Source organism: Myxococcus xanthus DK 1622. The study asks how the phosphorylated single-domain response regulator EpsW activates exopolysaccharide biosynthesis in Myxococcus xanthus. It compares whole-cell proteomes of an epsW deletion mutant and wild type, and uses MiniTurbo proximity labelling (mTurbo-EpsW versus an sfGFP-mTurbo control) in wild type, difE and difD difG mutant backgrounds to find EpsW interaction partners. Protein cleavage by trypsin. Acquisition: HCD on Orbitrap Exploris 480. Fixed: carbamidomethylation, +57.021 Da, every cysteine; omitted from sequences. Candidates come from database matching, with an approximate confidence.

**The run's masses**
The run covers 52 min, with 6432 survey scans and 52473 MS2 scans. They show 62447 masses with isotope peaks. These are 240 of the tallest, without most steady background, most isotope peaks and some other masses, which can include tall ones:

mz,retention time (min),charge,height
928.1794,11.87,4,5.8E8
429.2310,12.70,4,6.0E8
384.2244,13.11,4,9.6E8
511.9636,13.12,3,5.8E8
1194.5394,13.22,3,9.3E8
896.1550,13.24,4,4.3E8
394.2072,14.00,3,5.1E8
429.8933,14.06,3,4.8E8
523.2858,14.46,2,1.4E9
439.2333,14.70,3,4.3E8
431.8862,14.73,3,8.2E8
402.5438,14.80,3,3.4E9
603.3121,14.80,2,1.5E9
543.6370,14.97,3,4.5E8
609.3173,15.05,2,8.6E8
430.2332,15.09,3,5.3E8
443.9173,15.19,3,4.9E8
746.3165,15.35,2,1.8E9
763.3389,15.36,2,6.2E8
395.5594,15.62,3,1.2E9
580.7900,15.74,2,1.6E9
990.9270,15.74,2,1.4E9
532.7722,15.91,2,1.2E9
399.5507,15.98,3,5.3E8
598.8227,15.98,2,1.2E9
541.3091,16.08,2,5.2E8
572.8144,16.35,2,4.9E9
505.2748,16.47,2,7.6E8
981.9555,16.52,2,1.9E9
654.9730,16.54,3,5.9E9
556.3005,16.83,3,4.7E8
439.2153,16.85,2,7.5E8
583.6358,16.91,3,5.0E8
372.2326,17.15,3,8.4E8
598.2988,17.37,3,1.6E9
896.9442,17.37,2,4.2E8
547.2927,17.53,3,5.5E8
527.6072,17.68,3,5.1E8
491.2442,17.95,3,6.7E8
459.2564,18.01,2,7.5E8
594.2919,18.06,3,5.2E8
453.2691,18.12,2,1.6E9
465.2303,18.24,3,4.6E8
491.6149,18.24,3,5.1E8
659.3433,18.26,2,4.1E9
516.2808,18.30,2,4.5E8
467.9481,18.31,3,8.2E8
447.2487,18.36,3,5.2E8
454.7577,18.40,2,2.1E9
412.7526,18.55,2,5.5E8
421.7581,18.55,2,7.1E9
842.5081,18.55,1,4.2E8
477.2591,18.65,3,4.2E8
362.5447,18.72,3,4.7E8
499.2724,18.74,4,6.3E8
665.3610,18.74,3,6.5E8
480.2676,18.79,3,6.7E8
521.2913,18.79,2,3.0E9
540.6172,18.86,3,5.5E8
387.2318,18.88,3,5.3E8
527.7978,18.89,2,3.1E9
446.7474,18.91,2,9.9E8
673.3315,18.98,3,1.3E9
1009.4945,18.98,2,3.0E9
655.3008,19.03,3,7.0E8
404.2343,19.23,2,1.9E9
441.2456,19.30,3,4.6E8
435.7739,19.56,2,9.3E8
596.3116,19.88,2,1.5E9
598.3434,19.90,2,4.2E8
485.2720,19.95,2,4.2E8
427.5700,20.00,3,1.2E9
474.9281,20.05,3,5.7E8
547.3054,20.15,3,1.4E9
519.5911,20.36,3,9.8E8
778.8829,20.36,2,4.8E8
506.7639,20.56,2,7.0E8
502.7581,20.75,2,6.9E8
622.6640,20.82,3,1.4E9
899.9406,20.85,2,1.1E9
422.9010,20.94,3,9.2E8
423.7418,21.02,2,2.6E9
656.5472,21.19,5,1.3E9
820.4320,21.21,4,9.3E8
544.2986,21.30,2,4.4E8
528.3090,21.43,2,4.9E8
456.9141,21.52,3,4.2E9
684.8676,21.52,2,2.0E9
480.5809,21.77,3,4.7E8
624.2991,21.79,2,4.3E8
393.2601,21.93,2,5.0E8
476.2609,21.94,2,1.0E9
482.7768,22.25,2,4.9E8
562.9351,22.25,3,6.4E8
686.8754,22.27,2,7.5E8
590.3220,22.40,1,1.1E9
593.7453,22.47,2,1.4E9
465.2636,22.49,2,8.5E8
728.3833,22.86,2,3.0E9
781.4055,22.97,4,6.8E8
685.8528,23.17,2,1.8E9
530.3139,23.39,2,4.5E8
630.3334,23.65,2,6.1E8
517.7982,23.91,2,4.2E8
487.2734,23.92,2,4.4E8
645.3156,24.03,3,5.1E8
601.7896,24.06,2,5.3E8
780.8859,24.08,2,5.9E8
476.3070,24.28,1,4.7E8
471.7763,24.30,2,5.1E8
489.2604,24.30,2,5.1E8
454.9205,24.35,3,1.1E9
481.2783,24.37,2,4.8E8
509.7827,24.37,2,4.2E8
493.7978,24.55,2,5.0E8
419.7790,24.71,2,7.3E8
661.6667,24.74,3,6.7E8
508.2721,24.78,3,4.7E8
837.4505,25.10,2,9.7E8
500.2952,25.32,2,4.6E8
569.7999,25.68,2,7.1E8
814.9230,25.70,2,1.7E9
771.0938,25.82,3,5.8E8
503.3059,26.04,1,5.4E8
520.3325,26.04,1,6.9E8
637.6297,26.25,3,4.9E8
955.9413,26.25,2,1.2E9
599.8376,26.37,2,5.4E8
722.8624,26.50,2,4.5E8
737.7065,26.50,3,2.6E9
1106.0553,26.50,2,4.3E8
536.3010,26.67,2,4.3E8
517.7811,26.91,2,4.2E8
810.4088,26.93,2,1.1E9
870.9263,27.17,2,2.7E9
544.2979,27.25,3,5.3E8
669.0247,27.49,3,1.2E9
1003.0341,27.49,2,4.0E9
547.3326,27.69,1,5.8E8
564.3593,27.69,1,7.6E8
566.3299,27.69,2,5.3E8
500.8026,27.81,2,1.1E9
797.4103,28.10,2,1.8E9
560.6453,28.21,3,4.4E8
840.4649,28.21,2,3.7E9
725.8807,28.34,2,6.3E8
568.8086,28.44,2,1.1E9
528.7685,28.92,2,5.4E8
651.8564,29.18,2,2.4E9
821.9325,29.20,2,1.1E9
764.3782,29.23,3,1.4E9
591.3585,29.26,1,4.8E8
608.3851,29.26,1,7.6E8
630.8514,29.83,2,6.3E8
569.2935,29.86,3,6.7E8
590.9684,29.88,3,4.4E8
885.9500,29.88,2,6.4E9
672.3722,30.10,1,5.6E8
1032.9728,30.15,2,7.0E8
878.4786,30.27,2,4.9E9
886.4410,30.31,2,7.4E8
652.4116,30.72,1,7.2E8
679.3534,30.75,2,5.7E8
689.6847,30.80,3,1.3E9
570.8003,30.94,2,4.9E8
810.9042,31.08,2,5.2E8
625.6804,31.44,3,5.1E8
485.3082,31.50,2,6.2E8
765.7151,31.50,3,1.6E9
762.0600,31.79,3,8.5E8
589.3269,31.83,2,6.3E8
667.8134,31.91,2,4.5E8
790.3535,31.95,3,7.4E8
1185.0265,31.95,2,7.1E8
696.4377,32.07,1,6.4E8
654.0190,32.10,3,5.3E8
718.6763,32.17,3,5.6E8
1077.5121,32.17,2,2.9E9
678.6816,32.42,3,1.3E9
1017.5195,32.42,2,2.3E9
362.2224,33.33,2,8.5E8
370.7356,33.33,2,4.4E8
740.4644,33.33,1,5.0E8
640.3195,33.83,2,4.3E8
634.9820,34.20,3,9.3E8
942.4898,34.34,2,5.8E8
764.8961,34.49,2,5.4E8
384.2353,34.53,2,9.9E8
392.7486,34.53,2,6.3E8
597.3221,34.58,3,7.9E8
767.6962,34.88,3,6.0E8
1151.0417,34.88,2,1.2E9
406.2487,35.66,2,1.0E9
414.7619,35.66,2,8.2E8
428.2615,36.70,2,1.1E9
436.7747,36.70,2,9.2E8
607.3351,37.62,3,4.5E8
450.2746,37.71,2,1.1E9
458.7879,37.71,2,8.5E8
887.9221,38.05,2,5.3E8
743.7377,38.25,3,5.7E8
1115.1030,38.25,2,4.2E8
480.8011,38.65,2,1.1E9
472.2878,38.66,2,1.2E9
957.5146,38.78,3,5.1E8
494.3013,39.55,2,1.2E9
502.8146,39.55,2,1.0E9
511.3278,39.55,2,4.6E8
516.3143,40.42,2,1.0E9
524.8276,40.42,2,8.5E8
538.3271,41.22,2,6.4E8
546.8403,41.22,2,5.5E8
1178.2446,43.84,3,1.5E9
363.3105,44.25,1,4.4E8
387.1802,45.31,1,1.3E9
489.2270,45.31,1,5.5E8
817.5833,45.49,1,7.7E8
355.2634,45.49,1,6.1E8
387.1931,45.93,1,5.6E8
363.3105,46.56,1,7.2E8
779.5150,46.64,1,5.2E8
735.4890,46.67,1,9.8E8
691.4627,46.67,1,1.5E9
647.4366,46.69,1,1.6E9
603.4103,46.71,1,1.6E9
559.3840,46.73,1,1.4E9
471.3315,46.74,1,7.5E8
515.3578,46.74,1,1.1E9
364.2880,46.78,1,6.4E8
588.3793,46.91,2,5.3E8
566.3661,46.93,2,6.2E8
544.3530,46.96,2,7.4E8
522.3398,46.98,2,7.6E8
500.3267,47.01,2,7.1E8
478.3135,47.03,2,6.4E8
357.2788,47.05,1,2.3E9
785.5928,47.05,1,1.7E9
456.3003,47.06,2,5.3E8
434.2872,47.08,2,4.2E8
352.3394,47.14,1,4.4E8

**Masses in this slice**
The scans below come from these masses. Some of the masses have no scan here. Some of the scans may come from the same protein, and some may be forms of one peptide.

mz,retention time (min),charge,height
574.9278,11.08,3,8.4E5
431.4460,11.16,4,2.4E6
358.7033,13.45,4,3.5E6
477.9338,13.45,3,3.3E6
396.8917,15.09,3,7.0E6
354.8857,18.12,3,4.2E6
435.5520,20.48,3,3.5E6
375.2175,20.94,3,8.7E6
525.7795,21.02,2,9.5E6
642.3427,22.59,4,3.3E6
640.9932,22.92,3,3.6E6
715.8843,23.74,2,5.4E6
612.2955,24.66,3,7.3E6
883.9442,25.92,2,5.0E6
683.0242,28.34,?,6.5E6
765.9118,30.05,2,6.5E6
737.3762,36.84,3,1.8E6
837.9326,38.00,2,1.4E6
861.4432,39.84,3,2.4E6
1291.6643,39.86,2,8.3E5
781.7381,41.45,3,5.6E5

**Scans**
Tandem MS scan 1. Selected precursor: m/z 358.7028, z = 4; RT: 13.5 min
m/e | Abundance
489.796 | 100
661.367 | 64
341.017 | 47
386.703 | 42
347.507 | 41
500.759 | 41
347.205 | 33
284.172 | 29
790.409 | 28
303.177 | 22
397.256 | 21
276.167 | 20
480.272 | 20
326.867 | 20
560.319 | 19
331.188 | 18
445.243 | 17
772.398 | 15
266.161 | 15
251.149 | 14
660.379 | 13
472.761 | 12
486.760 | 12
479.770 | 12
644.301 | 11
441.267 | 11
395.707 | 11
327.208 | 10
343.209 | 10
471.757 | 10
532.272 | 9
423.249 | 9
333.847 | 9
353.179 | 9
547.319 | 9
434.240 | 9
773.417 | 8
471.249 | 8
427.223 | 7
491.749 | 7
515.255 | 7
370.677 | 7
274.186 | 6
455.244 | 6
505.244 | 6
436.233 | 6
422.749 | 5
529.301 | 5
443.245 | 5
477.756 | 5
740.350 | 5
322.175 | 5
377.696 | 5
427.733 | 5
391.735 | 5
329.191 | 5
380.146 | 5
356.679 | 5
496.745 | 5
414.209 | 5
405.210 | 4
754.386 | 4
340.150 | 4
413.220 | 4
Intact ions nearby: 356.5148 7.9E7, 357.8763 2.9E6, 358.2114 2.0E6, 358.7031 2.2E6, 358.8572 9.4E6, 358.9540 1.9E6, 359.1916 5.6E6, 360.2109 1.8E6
Leading candidate: SRVEGDKLSLATR [0.99]
From: Phosphoglycerate kinase (pgk, Q1D8J0)
Assignments: {"276.167": "y(2)+", "329.191": "y(3)-H2O+", "343.209": "b(3)+", "347.205": "y(3)+", "377.696": "b(7)-H2O++", "386.703": "b(7)++", "434.240": "b(8)-H2O++", "443.245": "b(8)++", "477.756": "b(9)-H2O++", "486.760": "b(9)++", "547.319": "y(5)+", "644.301": "b(6)+", "754.386": "b(7)-H2O+", "772.398": "b(7)+"}
Apparently also in the isolation window: GQVETYLHK [z=3] - y(2)+ 284.172, y(3)+ 397.256, y(4)+ 560.319, y(5)+ 661.367, y(6)+ 790.409

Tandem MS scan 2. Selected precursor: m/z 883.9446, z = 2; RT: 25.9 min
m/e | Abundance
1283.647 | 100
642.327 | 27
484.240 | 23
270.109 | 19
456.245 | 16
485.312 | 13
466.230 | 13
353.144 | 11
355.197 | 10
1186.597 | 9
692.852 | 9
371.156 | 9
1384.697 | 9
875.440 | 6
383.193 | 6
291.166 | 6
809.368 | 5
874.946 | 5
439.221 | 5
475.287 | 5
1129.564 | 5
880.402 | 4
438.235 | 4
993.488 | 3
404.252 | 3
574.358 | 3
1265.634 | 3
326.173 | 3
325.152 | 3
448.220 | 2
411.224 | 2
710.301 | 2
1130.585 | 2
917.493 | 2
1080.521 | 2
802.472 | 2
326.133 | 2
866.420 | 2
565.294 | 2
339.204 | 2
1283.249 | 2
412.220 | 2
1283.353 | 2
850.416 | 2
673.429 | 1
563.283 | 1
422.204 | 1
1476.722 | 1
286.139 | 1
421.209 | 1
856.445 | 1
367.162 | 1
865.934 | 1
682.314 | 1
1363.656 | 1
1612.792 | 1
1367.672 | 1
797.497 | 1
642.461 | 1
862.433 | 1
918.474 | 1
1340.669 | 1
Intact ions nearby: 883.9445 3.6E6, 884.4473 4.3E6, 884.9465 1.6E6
Leading candidate: GPDLTPGPDDEVVALSGK [0.99]
From: SsnA protein (ssnA, Q1CYT7)
Assignments: {"270.109": "b(3)+", "291.166": "y(3)+", "326.173": "int(PDL)", "355.197": "a(4)+", "367.162": "int(PGPD)", "383.193": "b(4)+", "404.252": "y(4)+", "456.245": "a(5)+", "466.230": "b(5)-H2O+", "475.287": "y(5)+", "484.240": "b(5)+", "563.283": "b(6)-H2O+", "565.294": "y(11)++", "574.358": "y(6)+", "642.327": "y(13)++", "673.429": "y(7)+", "692.852": "y(14)++", "802.472": "y(8)+", "874.946": "precursor-H2O++", "875.440": "precursor-H2O++ M+1", "917.493": "y(9)+", "1129.564": "y(11)+", "1186.597": "y(12)+", "1265.634": "y(13)-H2O+", "1283.647": "y(13)+", "1367.672": "y(14)-NH3+", "1384.697": "y(14)+", "1476.722": "b(15)+"}

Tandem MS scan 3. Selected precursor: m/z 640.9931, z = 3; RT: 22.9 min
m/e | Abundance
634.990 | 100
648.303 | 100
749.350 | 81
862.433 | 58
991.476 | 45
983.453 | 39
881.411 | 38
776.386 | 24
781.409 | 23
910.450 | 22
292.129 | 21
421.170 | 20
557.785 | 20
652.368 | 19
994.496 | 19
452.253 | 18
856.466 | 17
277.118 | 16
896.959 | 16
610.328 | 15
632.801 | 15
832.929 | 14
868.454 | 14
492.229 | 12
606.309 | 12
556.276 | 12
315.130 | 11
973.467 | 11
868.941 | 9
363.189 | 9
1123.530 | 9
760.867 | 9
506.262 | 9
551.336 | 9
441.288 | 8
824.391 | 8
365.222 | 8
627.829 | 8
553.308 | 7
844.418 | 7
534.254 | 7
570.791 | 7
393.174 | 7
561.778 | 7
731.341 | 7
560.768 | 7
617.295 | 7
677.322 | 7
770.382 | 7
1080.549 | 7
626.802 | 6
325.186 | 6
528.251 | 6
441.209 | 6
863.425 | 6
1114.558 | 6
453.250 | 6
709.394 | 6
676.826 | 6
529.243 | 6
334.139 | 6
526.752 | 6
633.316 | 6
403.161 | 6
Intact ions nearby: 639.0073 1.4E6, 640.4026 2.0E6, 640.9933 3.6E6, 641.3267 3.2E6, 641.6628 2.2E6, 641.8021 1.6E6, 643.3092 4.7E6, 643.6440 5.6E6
Leading candidate: QGALGREEGLEETVSFAK [0.99]
From: SsnA protein (ssnA, Q1CYT7)
Assignments: {"365.222": "y(3)+", "441.209": "b(9)-NH3++", "452.253": "y(4)+", "506.262": "b(10)++", "561.778": "b(11)-H2O++", "570.791": "b(11)++", "626.802": "b(12)-NH3++", "634.990": "precursor-H2O+++", "652.368": "y(6)+", "676.826": "b(13)-H2O++", "677.322": "b(13)-NH3++", "770.382": "b(15)-NH3++", "776.386": "y(14)++", "781.409": "y(7)+", "824.391": "b(8)-NH3+", "832.929": "y(15)++", "868.454": "y(16)++", "881.411": "b(9)-NH3+", "896.959": "y(17)++", "910.450": "y(8)+", "994.496": "b(10)-NH3+", "1080.549": "y(10)+", "1123.530": "b(11)-NH3+"}
Apparently also in the isolation window: SGFELTPGMSEK [z=2] - b(3)+ 292.129, y(3)+ 363.189, b(4)+ 421.170, b(5)+ 534.254, y(6)+ 648.303, y(7)+ 749.350, y(8)+ 862.433, y(9)+ 991.476

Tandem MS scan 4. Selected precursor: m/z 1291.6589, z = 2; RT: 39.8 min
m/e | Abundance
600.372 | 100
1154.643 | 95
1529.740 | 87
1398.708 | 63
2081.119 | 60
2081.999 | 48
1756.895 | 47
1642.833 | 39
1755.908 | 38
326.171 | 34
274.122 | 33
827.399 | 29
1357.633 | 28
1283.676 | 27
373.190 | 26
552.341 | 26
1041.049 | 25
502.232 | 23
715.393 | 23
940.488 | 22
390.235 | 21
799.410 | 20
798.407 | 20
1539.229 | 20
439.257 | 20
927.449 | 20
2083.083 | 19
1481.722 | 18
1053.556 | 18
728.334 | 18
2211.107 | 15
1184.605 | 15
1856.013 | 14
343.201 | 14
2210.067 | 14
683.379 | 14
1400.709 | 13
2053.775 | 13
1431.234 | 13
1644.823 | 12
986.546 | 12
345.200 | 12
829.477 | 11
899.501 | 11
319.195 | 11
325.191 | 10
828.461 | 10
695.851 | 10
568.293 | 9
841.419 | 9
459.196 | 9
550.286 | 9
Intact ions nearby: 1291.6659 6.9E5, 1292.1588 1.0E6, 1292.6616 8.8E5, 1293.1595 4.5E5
Leading candidate: AMAVEPEVLLMDEPASALDPIATAK [0.99]
From: Phosphate import ATP-binding protein PstB (pstB, Q1D320)
Assignments: {"274.122": "b(3)+", "319.195": "y(3)+", "326.171": "int(VEP)", "373.190": "b(4)+", "390.235": "y(4)+", "439.257": "int(PEVL)", "502.232": "b(5)+", "552.341": "int(PEVLL)", "600.372": "y(6)+", "683.379": "int(PEVLLM)", "715.393": "y(7)+", "728.334": "b(7)+", "827.399": "b(8)+", "940.488": "b(9)+", "986.546": "y(10)+", "1041.049": "y(20)++", "1053.556": "b(10)+", "1154.643": "y(12)+", "1184.605": "b(11)+", "1283.676": "y(13)+", "1398.708": "y(14)+", "1529.740": "y(15)+", "1642.833": "y(16)+", "1755.908": "y(17)+", "2081.119": "y(20)+"}

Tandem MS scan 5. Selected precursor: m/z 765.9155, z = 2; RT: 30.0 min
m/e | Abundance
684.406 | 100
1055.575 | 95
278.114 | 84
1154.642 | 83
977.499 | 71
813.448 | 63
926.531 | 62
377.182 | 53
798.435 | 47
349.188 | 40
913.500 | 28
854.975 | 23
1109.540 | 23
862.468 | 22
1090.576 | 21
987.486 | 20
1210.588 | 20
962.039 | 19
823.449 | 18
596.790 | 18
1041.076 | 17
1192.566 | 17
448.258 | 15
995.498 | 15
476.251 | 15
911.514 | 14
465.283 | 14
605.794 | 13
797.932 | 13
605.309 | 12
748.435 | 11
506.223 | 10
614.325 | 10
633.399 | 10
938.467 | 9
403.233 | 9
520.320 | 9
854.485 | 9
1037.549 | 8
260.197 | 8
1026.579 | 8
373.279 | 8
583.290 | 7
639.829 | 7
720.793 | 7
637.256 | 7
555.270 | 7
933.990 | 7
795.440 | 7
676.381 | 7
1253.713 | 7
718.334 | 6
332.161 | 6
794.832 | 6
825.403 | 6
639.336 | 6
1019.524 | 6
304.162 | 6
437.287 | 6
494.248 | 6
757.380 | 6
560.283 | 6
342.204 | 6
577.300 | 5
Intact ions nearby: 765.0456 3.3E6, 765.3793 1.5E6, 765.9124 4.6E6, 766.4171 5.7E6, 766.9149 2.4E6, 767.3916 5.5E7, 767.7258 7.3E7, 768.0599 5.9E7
Leading candidate: GGYVVELEPALVER [0.99]
From: SsnA protein (ssnA, Q1CYT7)
Assignments: {"278.114": "b(3)+", "304.162": "y(2)+", "342.204": "int(VEL)", "349.188": "a(4)+", "377.182": "b(4)+", "403.233": "y(3)+", "448.258": "a(5)+", "476.251": "b(5)+", "684.406": "y(6)+", "795.440": "y(7)-H2O+", "813.448": "y(7)+", "926.531": "y(8)+", "1055.575": "y(9)+", "1154.642": "y(10)+", "1253.713": "y(11)+"}

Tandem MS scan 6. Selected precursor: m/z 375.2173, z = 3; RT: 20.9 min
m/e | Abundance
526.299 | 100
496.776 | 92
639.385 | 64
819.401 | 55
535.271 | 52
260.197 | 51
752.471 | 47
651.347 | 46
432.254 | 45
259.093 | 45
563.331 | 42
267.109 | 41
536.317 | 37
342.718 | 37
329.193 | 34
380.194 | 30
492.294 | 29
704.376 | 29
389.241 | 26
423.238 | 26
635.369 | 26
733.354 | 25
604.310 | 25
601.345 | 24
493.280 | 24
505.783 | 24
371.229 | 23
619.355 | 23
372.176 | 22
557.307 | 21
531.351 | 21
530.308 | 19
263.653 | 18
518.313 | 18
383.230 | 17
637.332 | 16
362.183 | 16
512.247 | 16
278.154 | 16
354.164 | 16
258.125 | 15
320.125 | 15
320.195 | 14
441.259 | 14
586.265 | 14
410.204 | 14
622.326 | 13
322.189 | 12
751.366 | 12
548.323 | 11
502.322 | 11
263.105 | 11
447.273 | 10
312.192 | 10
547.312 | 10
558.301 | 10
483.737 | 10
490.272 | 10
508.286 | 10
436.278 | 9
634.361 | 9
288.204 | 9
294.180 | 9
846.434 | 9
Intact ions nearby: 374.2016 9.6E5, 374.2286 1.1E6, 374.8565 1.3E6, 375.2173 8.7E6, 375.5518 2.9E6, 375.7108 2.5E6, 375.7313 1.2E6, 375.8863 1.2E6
Leading candidate: IEELIHELK [0.99]
From: Phosphate import ATP-binding protein PstB (pstB, Q1D320)
Assignments: {"260.197": "y(2)+", "263.653": "y(4)++", "320.195": "y(5)++", "354.164": "b(3)-H2O+", "362.183": "int(IHE-H2O)", "371.229": "y(3)-H2O+", "372.176": "b(3)+", "380.194": "int(IHE)", "389.241": "y(3)+", "432.254": "y(7)-H2O++", "441.259": "y(7)++", "493.280": "int(ELIH)", "496.776": "y(8)-H2O++", "505.783": "y(8)++", "508.286": "y(4)-H2O+", "526.299": "y(4)+", "639.385": "y(5)+", "752.471": "y(6)+", "846.434": "b(7)-H2O+"}

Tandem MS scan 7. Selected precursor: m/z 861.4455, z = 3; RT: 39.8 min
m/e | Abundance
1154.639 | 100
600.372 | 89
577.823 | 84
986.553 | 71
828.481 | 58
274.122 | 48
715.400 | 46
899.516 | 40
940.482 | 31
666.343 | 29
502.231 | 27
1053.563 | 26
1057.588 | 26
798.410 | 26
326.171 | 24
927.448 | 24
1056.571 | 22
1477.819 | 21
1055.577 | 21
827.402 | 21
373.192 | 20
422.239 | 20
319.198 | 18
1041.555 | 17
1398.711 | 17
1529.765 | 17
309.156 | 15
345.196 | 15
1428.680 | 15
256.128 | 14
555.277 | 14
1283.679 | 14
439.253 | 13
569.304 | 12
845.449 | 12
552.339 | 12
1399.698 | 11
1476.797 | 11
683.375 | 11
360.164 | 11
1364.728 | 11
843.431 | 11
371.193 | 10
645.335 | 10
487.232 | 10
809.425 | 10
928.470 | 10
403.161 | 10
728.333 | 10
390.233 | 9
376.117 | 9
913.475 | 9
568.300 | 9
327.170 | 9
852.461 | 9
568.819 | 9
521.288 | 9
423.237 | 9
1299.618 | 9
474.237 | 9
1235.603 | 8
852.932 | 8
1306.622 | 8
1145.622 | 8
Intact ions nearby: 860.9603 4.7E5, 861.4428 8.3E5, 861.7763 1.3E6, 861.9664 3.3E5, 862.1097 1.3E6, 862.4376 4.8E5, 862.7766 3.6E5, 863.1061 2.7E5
The same neutral mass as scan 4, at another charge and at about the same time. The peaks in common include scan 4's y(4)+, y(6)+, y(7)+, y(10)+, y(12)+, y(13)+, y(14)+ and y(15)+.
Leading candidate: AMAVEPEVLLMDEPASALDPIATAK [0.99]
From: Phosphate import ATP-binding protein PstB (pstB, Q1D320)
Assignments: {"256.128": "int(PAS)", "274.122": "b(3)+", "319.198": "y(3)+", "326.171": "int(VEP)", "345.196": "a(4)+", "373.192": "b(4)+", "376.117": "int(MDE)", "390.233": "y(4)+", "439.253": "int(PEVL)", "474.237": "a(5)+", "502.231": "b(5)+", "552.339": "int(PEVLL)", "555.277": "int(PASALD)", "568.819": "y(12)-H2O++", "569.304": "y(12)-NH3++", "577.823": "y(12)++", "600.372": "y(6)+", "683.375": "int(PEVLLM)", "715.400": "y(7)+", "728.333": "b(7)+", "827.402": "b(8)+", "828.481": "y(8)+", "899.516": "y(9)+", "940.482": "b(9)+", "986.553": "y(10)+", "1053.563": "b(10)+", "1057.588": "y(11)+", "1154.639": "y(12)+", "1283.679": "y(13)+", "1299.618": "b(12)+", "1398.711": "y(14)+", "1428.680": "b(13)+", "1529.765": "y(15)+"}

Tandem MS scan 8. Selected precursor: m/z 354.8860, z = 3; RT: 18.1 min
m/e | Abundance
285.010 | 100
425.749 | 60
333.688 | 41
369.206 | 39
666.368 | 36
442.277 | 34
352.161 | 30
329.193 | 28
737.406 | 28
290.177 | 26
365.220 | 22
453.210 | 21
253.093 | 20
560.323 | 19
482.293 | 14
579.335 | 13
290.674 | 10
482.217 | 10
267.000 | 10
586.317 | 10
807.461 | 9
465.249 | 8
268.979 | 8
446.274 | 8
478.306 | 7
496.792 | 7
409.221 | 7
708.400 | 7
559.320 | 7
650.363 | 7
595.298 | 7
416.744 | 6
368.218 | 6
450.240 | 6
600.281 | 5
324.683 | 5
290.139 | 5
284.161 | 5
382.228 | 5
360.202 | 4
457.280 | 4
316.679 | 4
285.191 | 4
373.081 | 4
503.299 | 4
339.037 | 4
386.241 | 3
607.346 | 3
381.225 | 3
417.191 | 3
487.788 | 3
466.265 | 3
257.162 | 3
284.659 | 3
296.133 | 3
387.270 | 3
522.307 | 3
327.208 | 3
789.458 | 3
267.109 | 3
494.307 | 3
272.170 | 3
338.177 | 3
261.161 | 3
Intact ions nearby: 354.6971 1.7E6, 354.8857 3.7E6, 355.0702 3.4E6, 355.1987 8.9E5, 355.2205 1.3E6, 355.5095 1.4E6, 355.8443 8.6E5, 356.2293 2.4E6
Leading candidate: VILASHLGRP [0.99]
From: Phosphoglycerate kinase (pgk, Q1D8J0)
Assignments: {"272.170": "y(2)+", "296.133": "int(ASH)", "324.683": "y(6)-H2O++", "329.193": "y(3)+", "333.688": "y(6)++", "360.202": "y(7)-H2O++", "369.206": "y(7)++", "409.221": "int(LASH)", "416.744": "y(8)-H2O++", "425.749": "y(8)++", "442.277": "y(4)+", "482.293": "y(9)++", "579.335": "y(5)+", "666.368": "y(6)+", "737.406": "y(7)+"}

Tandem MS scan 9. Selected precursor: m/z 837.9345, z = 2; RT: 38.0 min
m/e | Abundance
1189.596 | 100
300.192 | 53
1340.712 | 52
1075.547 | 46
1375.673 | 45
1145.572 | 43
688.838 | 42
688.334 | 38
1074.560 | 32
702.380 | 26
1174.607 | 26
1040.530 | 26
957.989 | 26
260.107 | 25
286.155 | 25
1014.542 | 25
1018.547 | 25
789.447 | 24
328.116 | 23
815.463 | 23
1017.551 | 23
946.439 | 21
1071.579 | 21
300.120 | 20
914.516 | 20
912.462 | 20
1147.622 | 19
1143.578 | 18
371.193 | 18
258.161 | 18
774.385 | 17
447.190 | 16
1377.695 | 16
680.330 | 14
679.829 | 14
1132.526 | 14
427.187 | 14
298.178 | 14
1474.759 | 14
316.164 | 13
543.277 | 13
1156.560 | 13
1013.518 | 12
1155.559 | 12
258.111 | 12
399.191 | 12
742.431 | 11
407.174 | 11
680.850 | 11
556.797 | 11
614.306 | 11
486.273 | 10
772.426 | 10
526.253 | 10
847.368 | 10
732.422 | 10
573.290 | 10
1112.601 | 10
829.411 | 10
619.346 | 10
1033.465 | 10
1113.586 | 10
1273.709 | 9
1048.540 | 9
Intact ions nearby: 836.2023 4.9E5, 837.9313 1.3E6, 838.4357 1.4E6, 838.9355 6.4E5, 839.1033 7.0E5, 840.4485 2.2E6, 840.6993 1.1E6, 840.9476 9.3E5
Leading candidate: TVVWN[Deamidated]GPMGLFEVPK [0.95]
From: Phosphoglycerate kinase (pgk, Q1D8J0)
Assignments: {"300.192": "b(3)+", "486.273": "b(4)+", "619.346": "y(5)+", "679.829": "y(12)-NH3++", "680.330": "y(12)-NH3++ M+1", "688.334": "y(12)++", "688.838": "y(12)++ M+1", "732.422": "y(6)+", "772.426": "y(7)-NH3+", "789.447": "y(7)+", "829.411": "precursor-NH3++", "1017.551": "y(9)+", "1018.547": "y(9)+ M+1", "1074.560": "y(10)+", "1189.596": "y(11)+", "1375.673": "y(12)+", "1474.759": "y(13)+"}

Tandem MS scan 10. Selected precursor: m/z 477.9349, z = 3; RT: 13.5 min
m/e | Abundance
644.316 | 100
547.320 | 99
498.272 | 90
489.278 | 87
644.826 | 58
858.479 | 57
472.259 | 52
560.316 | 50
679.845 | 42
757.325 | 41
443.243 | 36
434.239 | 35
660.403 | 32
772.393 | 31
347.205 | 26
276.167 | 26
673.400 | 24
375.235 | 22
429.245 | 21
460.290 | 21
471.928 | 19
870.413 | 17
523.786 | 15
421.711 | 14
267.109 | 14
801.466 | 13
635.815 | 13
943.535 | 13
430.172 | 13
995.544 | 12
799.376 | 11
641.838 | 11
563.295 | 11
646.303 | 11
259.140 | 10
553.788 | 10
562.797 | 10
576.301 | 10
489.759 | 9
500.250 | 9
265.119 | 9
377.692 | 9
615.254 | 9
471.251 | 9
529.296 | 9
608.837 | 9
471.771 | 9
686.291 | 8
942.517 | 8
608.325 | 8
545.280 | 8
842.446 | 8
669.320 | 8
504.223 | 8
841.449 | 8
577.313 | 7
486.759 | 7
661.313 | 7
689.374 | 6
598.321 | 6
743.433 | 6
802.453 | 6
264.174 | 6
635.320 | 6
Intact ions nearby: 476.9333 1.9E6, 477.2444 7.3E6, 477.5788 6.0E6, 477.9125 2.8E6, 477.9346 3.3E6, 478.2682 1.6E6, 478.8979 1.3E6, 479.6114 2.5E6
The same neutral mass as scan 1, in a different charge state and at about the same time. Recurring here: scan 1's b(7)+, b(8)++, b(9)++, y(2)+, y(3)+ and y(5)+.
Leading candidate: SRVEGDKLSLATR [0.99]
From: Phosphoglycerate kinase (pgk, Q1D8J0)
Assignments: {"259.140": "y(2)-NH3+", "276.167": "y(2)+", "347.205": "y(3)+", "377.692": "b(7)-H2O++", "434.239": "b(8)-H2O++", "443.243": "b(8)++", "460.290": "y(4)+", "471.771": "y(9)-H2O++", "471.928": "precursor-H2O+++", "486.759": "b(9)++", "547.320": "y(5)+", "660.403": "y(6)+", "772.393": "b(7)+"}
Apparently also in the isolation window: AAYEHGQLANVTR [z=3] - y(3)+ 375.235, y(4)+ 489.278, y(5)+ 560.316, y(6)+ 673.400, b(7)+ 757.325, y(8)+ 858.479, b(8)+ 870.413, y(9)+ 995.544

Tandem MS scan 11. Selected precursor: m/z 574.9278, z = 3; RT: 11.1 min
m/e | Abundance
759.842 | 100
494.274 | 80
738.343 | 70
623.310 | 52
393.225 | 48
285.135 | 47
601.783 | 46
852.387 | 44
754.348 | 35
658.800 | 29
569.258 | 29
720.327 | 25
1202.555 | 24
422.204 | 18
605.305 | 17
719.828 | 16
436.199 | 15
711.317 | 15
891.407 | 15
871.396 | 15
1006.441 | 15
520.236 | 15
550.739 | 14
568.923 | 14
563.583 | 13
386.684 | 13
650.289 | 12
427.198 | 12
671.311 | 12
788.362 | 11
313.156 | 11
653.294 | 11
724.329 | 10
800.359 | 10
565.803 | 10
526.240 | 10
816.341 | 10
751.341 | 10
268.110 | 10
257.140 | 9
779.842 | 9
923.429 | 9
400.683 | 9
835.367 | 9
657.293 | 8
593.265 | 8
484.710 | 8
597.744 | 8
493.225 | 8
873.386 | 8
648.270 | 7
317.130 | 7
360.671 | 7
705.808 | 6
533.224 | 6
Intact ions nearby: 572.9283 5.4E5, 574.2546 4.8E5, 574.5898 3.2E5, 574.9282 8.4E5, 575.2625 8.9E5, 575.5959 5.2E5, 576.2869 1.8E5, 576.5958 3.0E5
Leading candidate: FHKEEEANDETFAR [0.99]
From: Phosphoglycerate kinase (pgk, Q1D8J0)
Assignments: {"257.140": "a(2)+", "285.135": "b(2)+", "360.671": "y(6)-H2O++", "393.225": "y(3)+", "400.683": "b(6)++", "427.198": "b(7)-H2O++", "436.199": "b(7)++", "484.710": "b(8)-NH3++", "493.225": "b(8)++", "494.274": "y(4)+", "550.739": "b(9)++", "568.923": "precursor-H2O+++", "569.258": "precursor-NH3+++", "605.305": "y(5)-H2O+", "623.310": "y(5)+", "671.311": "b(5)+", "711.317": "y(12)-NH3++", "719.828": "y(12)++", "720.327": "y(6)-H2O+", "738.343": "y(6)+", "779.842": "y(13)-NH3++", "788.362": "y(13)++", "800.359": "b(6)+", "835.367": "y(7)-NH3+", "852.387": "y(7)+", "871.396": "b(7)+", "923.429": "y(8)+"}

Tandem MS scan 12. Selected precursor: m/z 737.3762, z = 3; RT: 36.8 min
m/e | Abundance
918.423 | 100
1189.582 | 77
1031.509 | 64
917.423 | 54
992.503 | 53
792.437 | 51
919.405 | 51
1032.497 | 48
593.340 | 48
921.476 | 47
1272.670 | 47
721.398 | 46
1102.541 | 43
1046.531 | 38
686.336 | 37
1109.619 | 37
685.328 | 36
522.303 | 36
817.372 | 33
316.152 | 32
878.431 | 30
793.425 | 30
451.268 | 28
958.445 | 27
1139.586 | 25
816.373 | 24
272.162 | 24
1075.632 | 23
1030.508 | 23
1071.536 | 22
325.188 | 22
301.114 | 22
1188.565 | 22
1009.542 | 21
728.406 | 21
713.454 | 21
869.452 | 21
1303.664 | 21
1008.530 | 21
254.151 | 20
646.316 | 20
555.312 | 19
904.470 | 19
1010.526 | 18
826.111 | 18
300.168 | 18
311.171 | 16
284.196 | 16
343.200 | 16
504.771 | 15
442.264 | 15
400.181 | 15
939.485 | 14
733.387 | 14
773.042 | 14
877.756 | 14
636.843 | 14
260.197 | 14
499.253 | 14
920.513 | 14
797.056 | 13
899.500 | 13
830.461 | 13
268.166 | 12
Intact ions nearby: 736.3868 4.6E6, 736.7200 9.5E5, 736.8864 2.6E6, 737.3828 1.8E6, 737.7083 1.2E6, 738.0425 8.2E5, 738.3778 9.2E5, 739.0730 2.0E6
Leading candidate: ATLGADGVSADLFAEAQAAYLR [0.90]
From: SsnA protein (ssnA, Q1CYT7)
Assignments: {"254.151": "int(TLG-H2O)", "268.166": "b(3)-H2O+", "272.162": "int(TLG)", "301.114": "int(GADG)", "325.188": "b(4)-H2O+", "343.200": "b(4)+", "400.181": "int(AEAQ)", "451.268": "y(3)+", "522.303": "y(4)+", "593.340": "y(5)+", "721.398": "y(6)+", "792.437": "y(7)+", "921.476": "y(8)+", "958.445": "b(11)+", "992.503": "y(9)+", "1071.536": "b(12)+", "1139.586": "y(10)+"}

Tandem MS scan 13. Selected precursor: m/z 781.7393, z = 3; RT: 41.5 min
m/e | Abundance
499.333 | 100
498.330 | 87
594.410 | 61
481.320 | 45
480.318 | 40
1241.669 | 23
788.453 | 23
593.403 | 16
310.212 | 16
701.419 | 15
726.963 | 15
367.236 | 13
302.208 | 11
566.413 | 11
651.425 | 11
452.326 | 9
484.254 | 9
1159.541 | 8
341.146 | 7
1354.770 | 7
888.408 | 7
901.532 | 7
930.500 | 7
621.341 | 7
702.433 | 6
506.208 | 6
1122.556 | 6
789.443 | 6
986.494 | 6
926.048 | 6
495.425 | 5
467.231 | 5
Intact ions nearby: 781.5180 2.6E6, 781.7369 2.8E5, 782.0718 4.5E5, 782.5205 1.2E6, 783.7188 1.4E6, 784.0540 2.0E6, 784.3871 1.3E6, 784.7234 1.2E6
Leading candidate: GQVGAAPCFTIGPDALSGLAEALK [0.45] / GQVGAAPCFTLGPDALSGLAEALK [0.45]
From: SsnA protein (ssnA, Q1CYT7)
Assignments for the leading candidate: {"467.231": "b(6)-NH3+", "484.254": "b(6)+", "621.341": "y(13)++", "701.419": "y(7)+", "788.453": "y(8)+", "888.408": "b(9)+", "901.532": "y(9)+", "930.500": "y(18)++", "1159.541": "b(12)+", "1241.669": "y(13)+", "1354.770": "y(14)+"}

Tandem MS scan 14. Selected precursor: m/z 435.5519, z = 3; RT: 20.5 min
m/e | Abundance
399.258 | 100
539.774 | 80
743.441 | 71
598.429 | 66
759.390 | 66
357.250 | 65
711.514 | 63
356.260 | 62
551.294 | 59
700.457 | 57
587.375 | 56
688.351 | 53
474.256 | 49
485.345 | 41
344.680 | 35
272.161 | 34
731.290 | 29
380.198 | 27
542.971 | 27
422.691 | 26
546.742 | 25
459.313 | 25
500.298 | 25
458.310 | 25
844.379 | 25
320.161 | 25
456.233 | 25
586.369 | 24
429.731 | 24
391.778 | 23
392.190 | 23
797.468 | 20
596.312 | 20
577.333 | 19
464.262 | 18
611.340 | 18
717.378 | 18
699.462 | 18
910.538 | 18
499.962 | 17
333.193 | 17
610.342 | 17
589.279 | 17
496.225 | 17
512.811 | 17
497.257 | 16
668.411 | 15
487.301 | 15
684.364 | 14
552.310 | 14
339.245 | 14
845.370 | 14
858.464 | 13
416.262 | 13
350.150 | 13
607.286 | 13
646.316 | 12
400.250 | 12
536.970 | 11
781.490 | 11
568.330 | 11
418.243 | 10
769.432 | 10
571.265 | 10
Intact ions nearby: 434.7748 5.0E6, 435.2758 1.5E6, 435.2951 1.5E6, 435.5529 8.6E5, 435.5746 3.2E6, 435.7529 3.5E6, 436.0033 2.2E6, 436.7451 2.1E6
Leading candidate: IVTFLCDHGSR [0.90]
From: Cysteine synthase (MXAN_4171, Q1D4S7)
Assignments: {"422.691": "y(7)++", "456.233": "y(4)+", "496.225": "y(8)++", "571.265": "y(5)+", "731.290": "y(6)+", "844.379": "y(7)+"}

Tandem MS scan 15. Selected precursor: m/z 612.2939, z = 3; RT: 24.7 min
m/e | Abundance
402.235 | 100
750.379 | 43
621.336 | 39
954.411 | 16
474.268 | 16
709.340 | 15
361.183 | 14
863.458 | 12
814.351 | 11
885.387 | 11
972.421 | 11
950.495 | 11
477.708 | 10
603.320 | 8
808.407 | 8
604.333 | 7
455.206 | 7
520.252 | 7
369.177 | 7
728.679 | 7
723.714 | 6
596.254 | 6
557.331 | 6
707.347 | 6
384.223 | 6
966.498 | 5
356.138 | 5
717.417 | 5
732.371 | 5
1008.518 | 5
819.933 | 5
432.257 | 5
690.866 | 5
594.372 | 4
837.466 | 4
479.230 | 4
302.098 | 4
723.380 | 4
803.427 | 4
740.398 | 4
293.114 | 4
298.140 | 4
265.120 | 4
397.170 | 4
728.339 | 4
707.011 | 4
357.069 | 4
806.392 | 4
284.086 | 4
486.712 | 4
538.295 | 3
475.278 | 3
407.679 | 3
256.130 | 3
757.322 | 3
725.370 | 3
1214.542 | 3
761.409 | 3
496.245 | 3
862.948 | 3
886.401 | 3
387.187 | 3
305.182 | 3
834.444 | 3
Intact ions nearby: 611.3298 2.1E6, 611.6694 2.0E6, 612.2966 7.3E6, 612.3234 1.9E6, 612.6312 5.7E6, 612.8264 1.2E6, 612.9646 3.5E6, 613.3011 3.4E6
Leading candidate: MSHVSTGGGASLEFLEGR [0.99]
From: Phosphoglycerate kinase (pgk, Q1D8J0)
Assignments: {"356.138": "b(3)+", "361.183": "y(3)+", "407.679": "b(9)++", "455.206": "b(4)+", "474.268": "y(4)+", "477.708": "b(11)-H2O++", "486.712": "b(11)++", "603.320": "y(5)-H2O+", "621.336": "y(5)+", "732.371": "y(6)-H2O+", "750.379": "y(6)+", "757.322": "b(8)+", "814.351": "b(9)+", "863.458": "y(7)+", "885.387": "b(10)+", "950.495": "y(8)+", "954.411": "b(11)-H2O+", "972.421": "b(11)+", "1214.542": "b(13)+"}

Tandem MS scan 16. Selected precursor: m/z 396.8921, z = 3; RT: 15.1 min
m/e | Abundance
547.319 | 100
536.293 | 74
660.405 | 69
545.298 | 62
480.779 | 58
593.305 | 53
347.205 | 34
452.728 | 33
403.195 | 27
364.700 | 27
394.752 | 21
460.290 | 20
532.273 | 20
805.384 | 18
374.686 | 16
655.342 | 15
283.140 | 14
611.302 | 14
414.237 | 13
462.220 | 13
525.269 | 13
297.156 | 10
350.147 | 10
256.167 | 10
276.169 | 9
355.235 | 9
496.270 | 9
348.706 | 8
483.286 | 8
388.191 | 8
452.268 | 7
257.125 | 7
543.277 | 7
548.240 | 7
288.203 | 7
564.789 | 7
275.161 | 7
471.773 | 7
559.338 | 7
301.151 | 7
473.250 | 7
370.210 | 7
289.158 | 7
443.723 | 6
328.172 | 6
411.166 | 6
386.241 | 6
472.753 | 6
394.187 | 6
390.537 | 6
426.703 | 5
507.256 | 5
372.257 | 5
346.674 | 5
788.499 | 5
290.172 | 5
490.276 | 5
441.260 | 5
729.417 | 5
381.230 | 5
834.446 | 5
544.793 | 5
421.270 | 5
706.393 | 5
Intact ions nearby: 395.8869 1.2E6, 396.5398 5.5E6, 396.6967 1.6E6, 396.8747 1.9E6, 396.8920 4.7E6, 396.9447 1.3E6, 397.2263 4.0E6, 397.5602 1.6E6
Against scan 1, the neutral mass is about 243.13 Da lighter. Recurring here: that scan's y(2)+, y(3)+ and y(5)+.
Leading candidate: VEGDKLSLATR [0.99]
From: Phosphoglycerate kinase (pgk, Q1D8J0)
Assignments: {"276.169": "y(2)+", "301.151": "int(GDK)", "347.205": "y(3)+", "386.241": "y(7)-NH3++", "394.752": "y(7)++", "414.237": "int(GDKL)", "452.268": "y(8)++", "460.290": "y(4)+", "471.773": "y(9)-H2O++", "480.779": "y(9)++", "536.293": "y(10)-H2O++", "545.298": "y(10)++", "547.319": "y(5)+", "660.405": "y(6)+", "788.499": "y(7)+"}

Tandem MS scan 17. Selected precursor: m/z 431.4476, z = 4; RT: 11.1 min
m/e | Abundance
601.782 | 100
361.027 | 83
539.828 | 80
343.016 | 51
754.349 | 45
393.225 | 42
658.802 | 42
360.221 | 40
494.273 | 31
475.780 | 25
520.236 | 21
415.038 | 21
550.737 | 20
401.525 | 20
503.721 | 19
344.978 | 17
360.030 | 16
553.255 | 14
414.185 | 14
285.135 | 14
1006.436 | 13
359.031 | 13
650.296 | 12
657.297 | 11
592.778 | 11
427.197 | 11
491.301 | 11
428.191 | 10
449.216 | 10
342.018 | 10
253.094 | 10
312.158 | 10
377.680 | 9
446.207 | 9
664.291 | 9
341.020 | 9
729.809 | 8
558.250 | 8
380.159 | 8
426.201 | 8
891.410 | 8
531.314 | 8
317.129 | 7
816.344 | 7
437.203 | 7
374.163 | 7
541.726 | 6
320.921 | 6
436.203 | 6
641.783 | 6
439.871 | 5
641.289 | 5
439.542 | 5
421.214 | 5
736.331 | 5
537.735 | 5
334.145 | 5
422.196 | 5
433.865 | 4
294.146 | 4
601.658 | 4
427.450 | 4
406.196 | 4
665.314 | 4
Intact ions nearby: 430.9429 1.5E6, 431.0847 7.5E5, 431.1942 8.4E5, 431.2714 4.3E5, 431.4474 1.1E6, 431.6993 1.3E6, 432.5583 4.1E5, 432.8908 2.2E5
The same neutral mass as scan 11, in a different charge state and at about the same time. Shared peaks include scan 11's b(2)+, b(7)++, b(9)++, y(3)+ and y(4)+.
Leading candidate: FHKEEEANDETFAR [0.90]
From: Phosphoglycerate kinase (pgk, Q1D8J0)
Assignments: {"285.135": "b(2)+", "312.158": "y(5)++", "393.225": "y(3)+", "427.197": "precursor-NH3++++", "427.450": "precursor-NH3++++ M+1", "436.203": "b(7)++", "494.273": "y(4)+", "541.726": "b(9)-H2O++", "550.737": "b(9)++"}

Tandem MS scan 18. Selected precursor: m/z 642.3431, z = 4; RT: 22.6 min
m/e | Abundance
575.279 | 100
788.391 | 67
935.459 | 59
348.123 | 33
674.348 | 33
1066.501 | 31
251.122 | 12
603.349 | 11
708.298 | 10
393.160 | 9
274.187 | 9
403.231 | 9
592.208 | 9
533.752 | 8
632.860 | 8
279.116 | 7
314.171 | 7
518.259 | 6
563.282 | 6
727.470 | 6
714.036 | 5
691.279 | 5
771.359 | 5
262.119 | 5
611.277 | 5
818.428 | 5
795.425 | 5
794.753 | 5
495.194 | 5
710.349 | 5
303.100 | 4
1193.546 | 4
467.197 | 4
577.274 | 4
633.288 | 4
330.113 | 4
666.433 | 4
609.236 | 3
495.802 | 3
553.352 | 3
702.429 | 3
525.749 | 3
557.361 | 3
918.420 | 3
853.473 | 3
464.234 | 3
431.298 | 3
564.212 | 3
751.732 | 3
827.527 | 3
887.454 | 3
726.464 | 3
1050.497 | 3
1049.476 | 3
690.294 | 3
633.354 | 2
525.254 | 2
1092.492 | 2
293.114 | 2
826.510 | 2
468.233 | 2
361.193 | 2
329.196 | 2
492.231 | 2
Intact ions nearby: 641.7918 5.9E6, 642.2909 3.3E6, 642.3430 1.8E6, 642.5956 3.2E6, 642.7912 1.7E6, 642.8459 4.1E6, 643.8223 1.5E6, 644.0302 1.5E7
Leading candidate: LAELLGGKHEVILTDDCVGDGVKK [0.90]
From: Phosphoglycerate kinase (pgk, Q1D8J0)
Assignments: {"314.171": "b(3)+", "431.298": "y(4)+", "603.349": "y(6)+", "674.348": "b(19)+++", "710.349": "y(13)++", "714.036": "y(20)+++", "751.732": "y(21)+++", "794.753": "y(22)+++", "818.428": "y(23)+++", "1092.492": "y(10)+", "1193.546": "y(11)+"}

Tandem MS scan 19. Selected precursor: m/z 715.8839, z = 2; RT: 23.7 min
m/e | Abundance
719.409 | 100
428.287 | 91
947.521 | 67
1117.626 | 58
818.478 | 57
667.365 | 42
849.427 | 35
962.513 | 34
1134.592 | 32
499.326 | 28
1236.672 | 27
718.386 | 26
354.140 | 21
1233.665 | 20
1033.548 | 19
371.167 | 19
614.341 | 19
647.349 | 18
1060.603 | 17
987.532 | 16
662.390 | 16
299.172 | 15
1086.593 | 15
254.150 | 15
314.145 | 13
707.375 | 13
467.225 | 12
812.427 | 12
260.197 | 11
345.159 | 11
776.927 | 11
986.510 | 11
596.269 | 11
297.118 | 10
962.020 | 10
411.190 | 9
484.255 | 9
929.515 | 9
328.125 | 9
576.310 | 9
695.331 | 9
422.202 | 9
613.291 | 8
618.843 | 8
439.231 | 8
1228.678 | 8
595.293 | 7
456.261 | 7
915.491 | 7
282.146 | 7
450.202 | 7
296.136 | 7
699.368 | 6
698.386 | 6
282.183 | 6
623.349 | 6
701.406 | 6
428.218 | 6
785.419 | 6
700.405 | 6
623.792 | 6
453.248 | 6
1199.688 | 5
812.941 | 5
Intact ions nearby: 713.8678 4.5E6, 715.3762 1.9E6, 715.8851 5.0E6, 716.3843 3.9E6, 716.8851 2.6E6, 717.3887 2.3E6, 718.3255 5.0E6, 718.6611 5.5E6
Leading candidate: ANQGLEVGYAPALK [0.99]
From: SsnA protein (ssnA, Q1CYT7)
Assignments: {"260.197": "y(2)+", "282.183": "int(PAL)", "296.136": "b(3)-H2O+", "297.118": "b(3)-NH3+", "299.172": "int(QGL)", "314.145": "b(3)+", "354.140": "b(4)-NH3+", "371.167": "b(4)+", "428.218": "int(QGLE)", "428.287": "y(4)+", "467.225": "b(5)-NH3+", "484.255": "b(5)+", "499.326": "y(5)+", "595.293": "b(6)-H2O+", "596.269": "b(6)-NH3+", "613.291": "b(6)+", "614.341": "y(12)-H2O++", "623.349": "y(12)++", "662.390": "y(6)+", "695.331": "b(7)-NH3+", "707.375": "precursor-NH3++", "719.409": "y(7)+", "818.478": "y(8)+", "929.515": "y(9)-H2O+", "947.521": "y(9)+", "1060.603": "y(10)+", "1117.626": "y(11)+"}

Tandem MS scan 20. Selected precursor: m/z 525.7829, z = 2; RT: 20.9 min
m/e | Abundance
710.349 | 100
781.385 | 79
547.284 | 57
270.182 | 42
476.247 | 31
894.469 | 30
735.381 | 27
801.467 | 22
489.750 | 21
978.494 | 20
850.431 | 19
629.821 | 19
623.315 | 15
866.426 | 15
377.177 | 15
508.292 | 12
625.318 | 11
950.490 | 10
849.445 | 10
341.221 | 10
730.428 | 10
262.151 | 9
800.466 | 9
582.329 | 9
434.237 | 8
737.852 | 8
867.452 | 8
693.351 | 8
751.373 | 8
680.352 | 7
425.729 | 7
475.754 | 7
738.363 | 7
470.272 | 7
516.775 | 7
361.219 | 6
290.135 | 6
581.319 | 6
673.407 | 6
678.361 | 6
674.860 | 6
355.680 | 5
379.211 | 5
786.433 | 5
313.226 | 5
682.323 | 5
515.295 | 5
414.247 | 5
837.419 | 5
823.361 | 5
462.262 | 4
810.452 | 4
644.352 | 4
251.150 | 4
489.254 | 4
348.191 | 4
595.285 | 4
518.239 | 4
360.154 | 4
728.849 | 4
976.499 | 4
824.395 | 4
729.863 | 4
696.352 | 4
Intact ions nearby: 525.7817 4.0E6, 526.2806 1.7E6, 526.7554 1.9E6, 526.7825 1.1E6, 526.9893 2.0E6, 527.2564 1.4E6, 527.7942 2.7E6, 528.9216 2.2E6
Leading candidate: GVLAYAVSDR [0.99]
From: SsnA protein (ssnA, Q1CYT7)
Assignments: {"270.182": "b(3)+", "313.226": "a(4)+", "341.221": "b(4)+", "348.191": "int(LAY)", "355.680": "y(6)++", "360.154": "y(3)-NH3+", "377.177": "y(3)+", "476.247": "y(4)+", "516.775": "precursor-H2O++", "547.284": "y(5)+", "710.349": "y(6)+", "781.385": "y(7)+", "894.469": "y(8)+"}

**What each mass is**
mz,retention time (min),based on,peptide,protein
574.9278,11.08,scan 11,FHKEEEANDETFAR,pgk
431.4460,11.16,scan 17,FHKEEEANDETFAR,pgk
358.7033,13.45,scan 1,SRVEGDKLSLATR,pgk
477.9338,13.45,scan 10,SRVEGDKLSLATR,pgk
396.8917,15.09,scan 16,VEGDKLSLATR,pgk
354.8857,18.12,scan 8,VILASHLGRP,pgk
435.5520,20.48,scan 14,IVTFLCDHGSR,Cysteine synthase (Q1D4S7)
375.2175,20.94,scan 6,IEELIHELK,pstB
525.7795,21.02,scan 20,GVLAYAVSDR,ssnA
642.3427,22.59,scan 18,LAELLGGKHEVILTDDCVGDGVKK,pgk
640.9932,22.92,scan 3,QGALGREEGLEETVSFAK,ssnA
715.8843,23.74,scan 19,ANQGLEVGYAPALK,ssnA
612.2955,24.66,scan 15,MSHVSTGGGASLEFLEGR,pgk
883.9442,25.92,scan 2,GPDLTPGPDDEVVALSGK,ssnA
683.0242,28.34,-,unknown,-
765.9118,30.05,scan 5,GGYVVELEPALVER,ssnA
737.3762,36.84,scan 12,ATLGADGVSADLFAEAQAAYLR,ssnA
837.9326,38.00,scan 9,TVVWN[Deamidated]GPMGLFEVPK,pgk
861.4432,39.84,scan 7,AMAVEPEVLLMDEPASALDPIATAK,pstB
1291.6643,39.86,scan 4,AMAVEPEVLLMDEPASALDPIATAK,pstB
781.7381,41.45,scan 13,GQVGAAPCFTIGPDALSGLAEALK (I or L uncertain),ssnA

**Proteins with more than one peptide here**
- Scans 1, 8, 9, 10, 11, 15, 16, 17 and 18: 7 peptides of Phosphoglycerate kinase (pgk, Q1D8J0). These scans cover residues 53-62, 78-101, 119-132, 237-249, 313-327 and 367-384 of its 395 residues.
- Scans 2, 3, 5, 12, 13, 19 and 20: 7 peptides of SsnA protein (ssnA, Q1CYT7). These scans cover residues 7-20, 34-51, 147-174, 182-205, 277-290 and 295-316 of its 430 residues.
- Scans 4, 6 and 7: 2 peptides of Phosphate import ATP-binding protein PstB (pstB, Q1D320). These scans cover residues 157-190 of its 247 residues.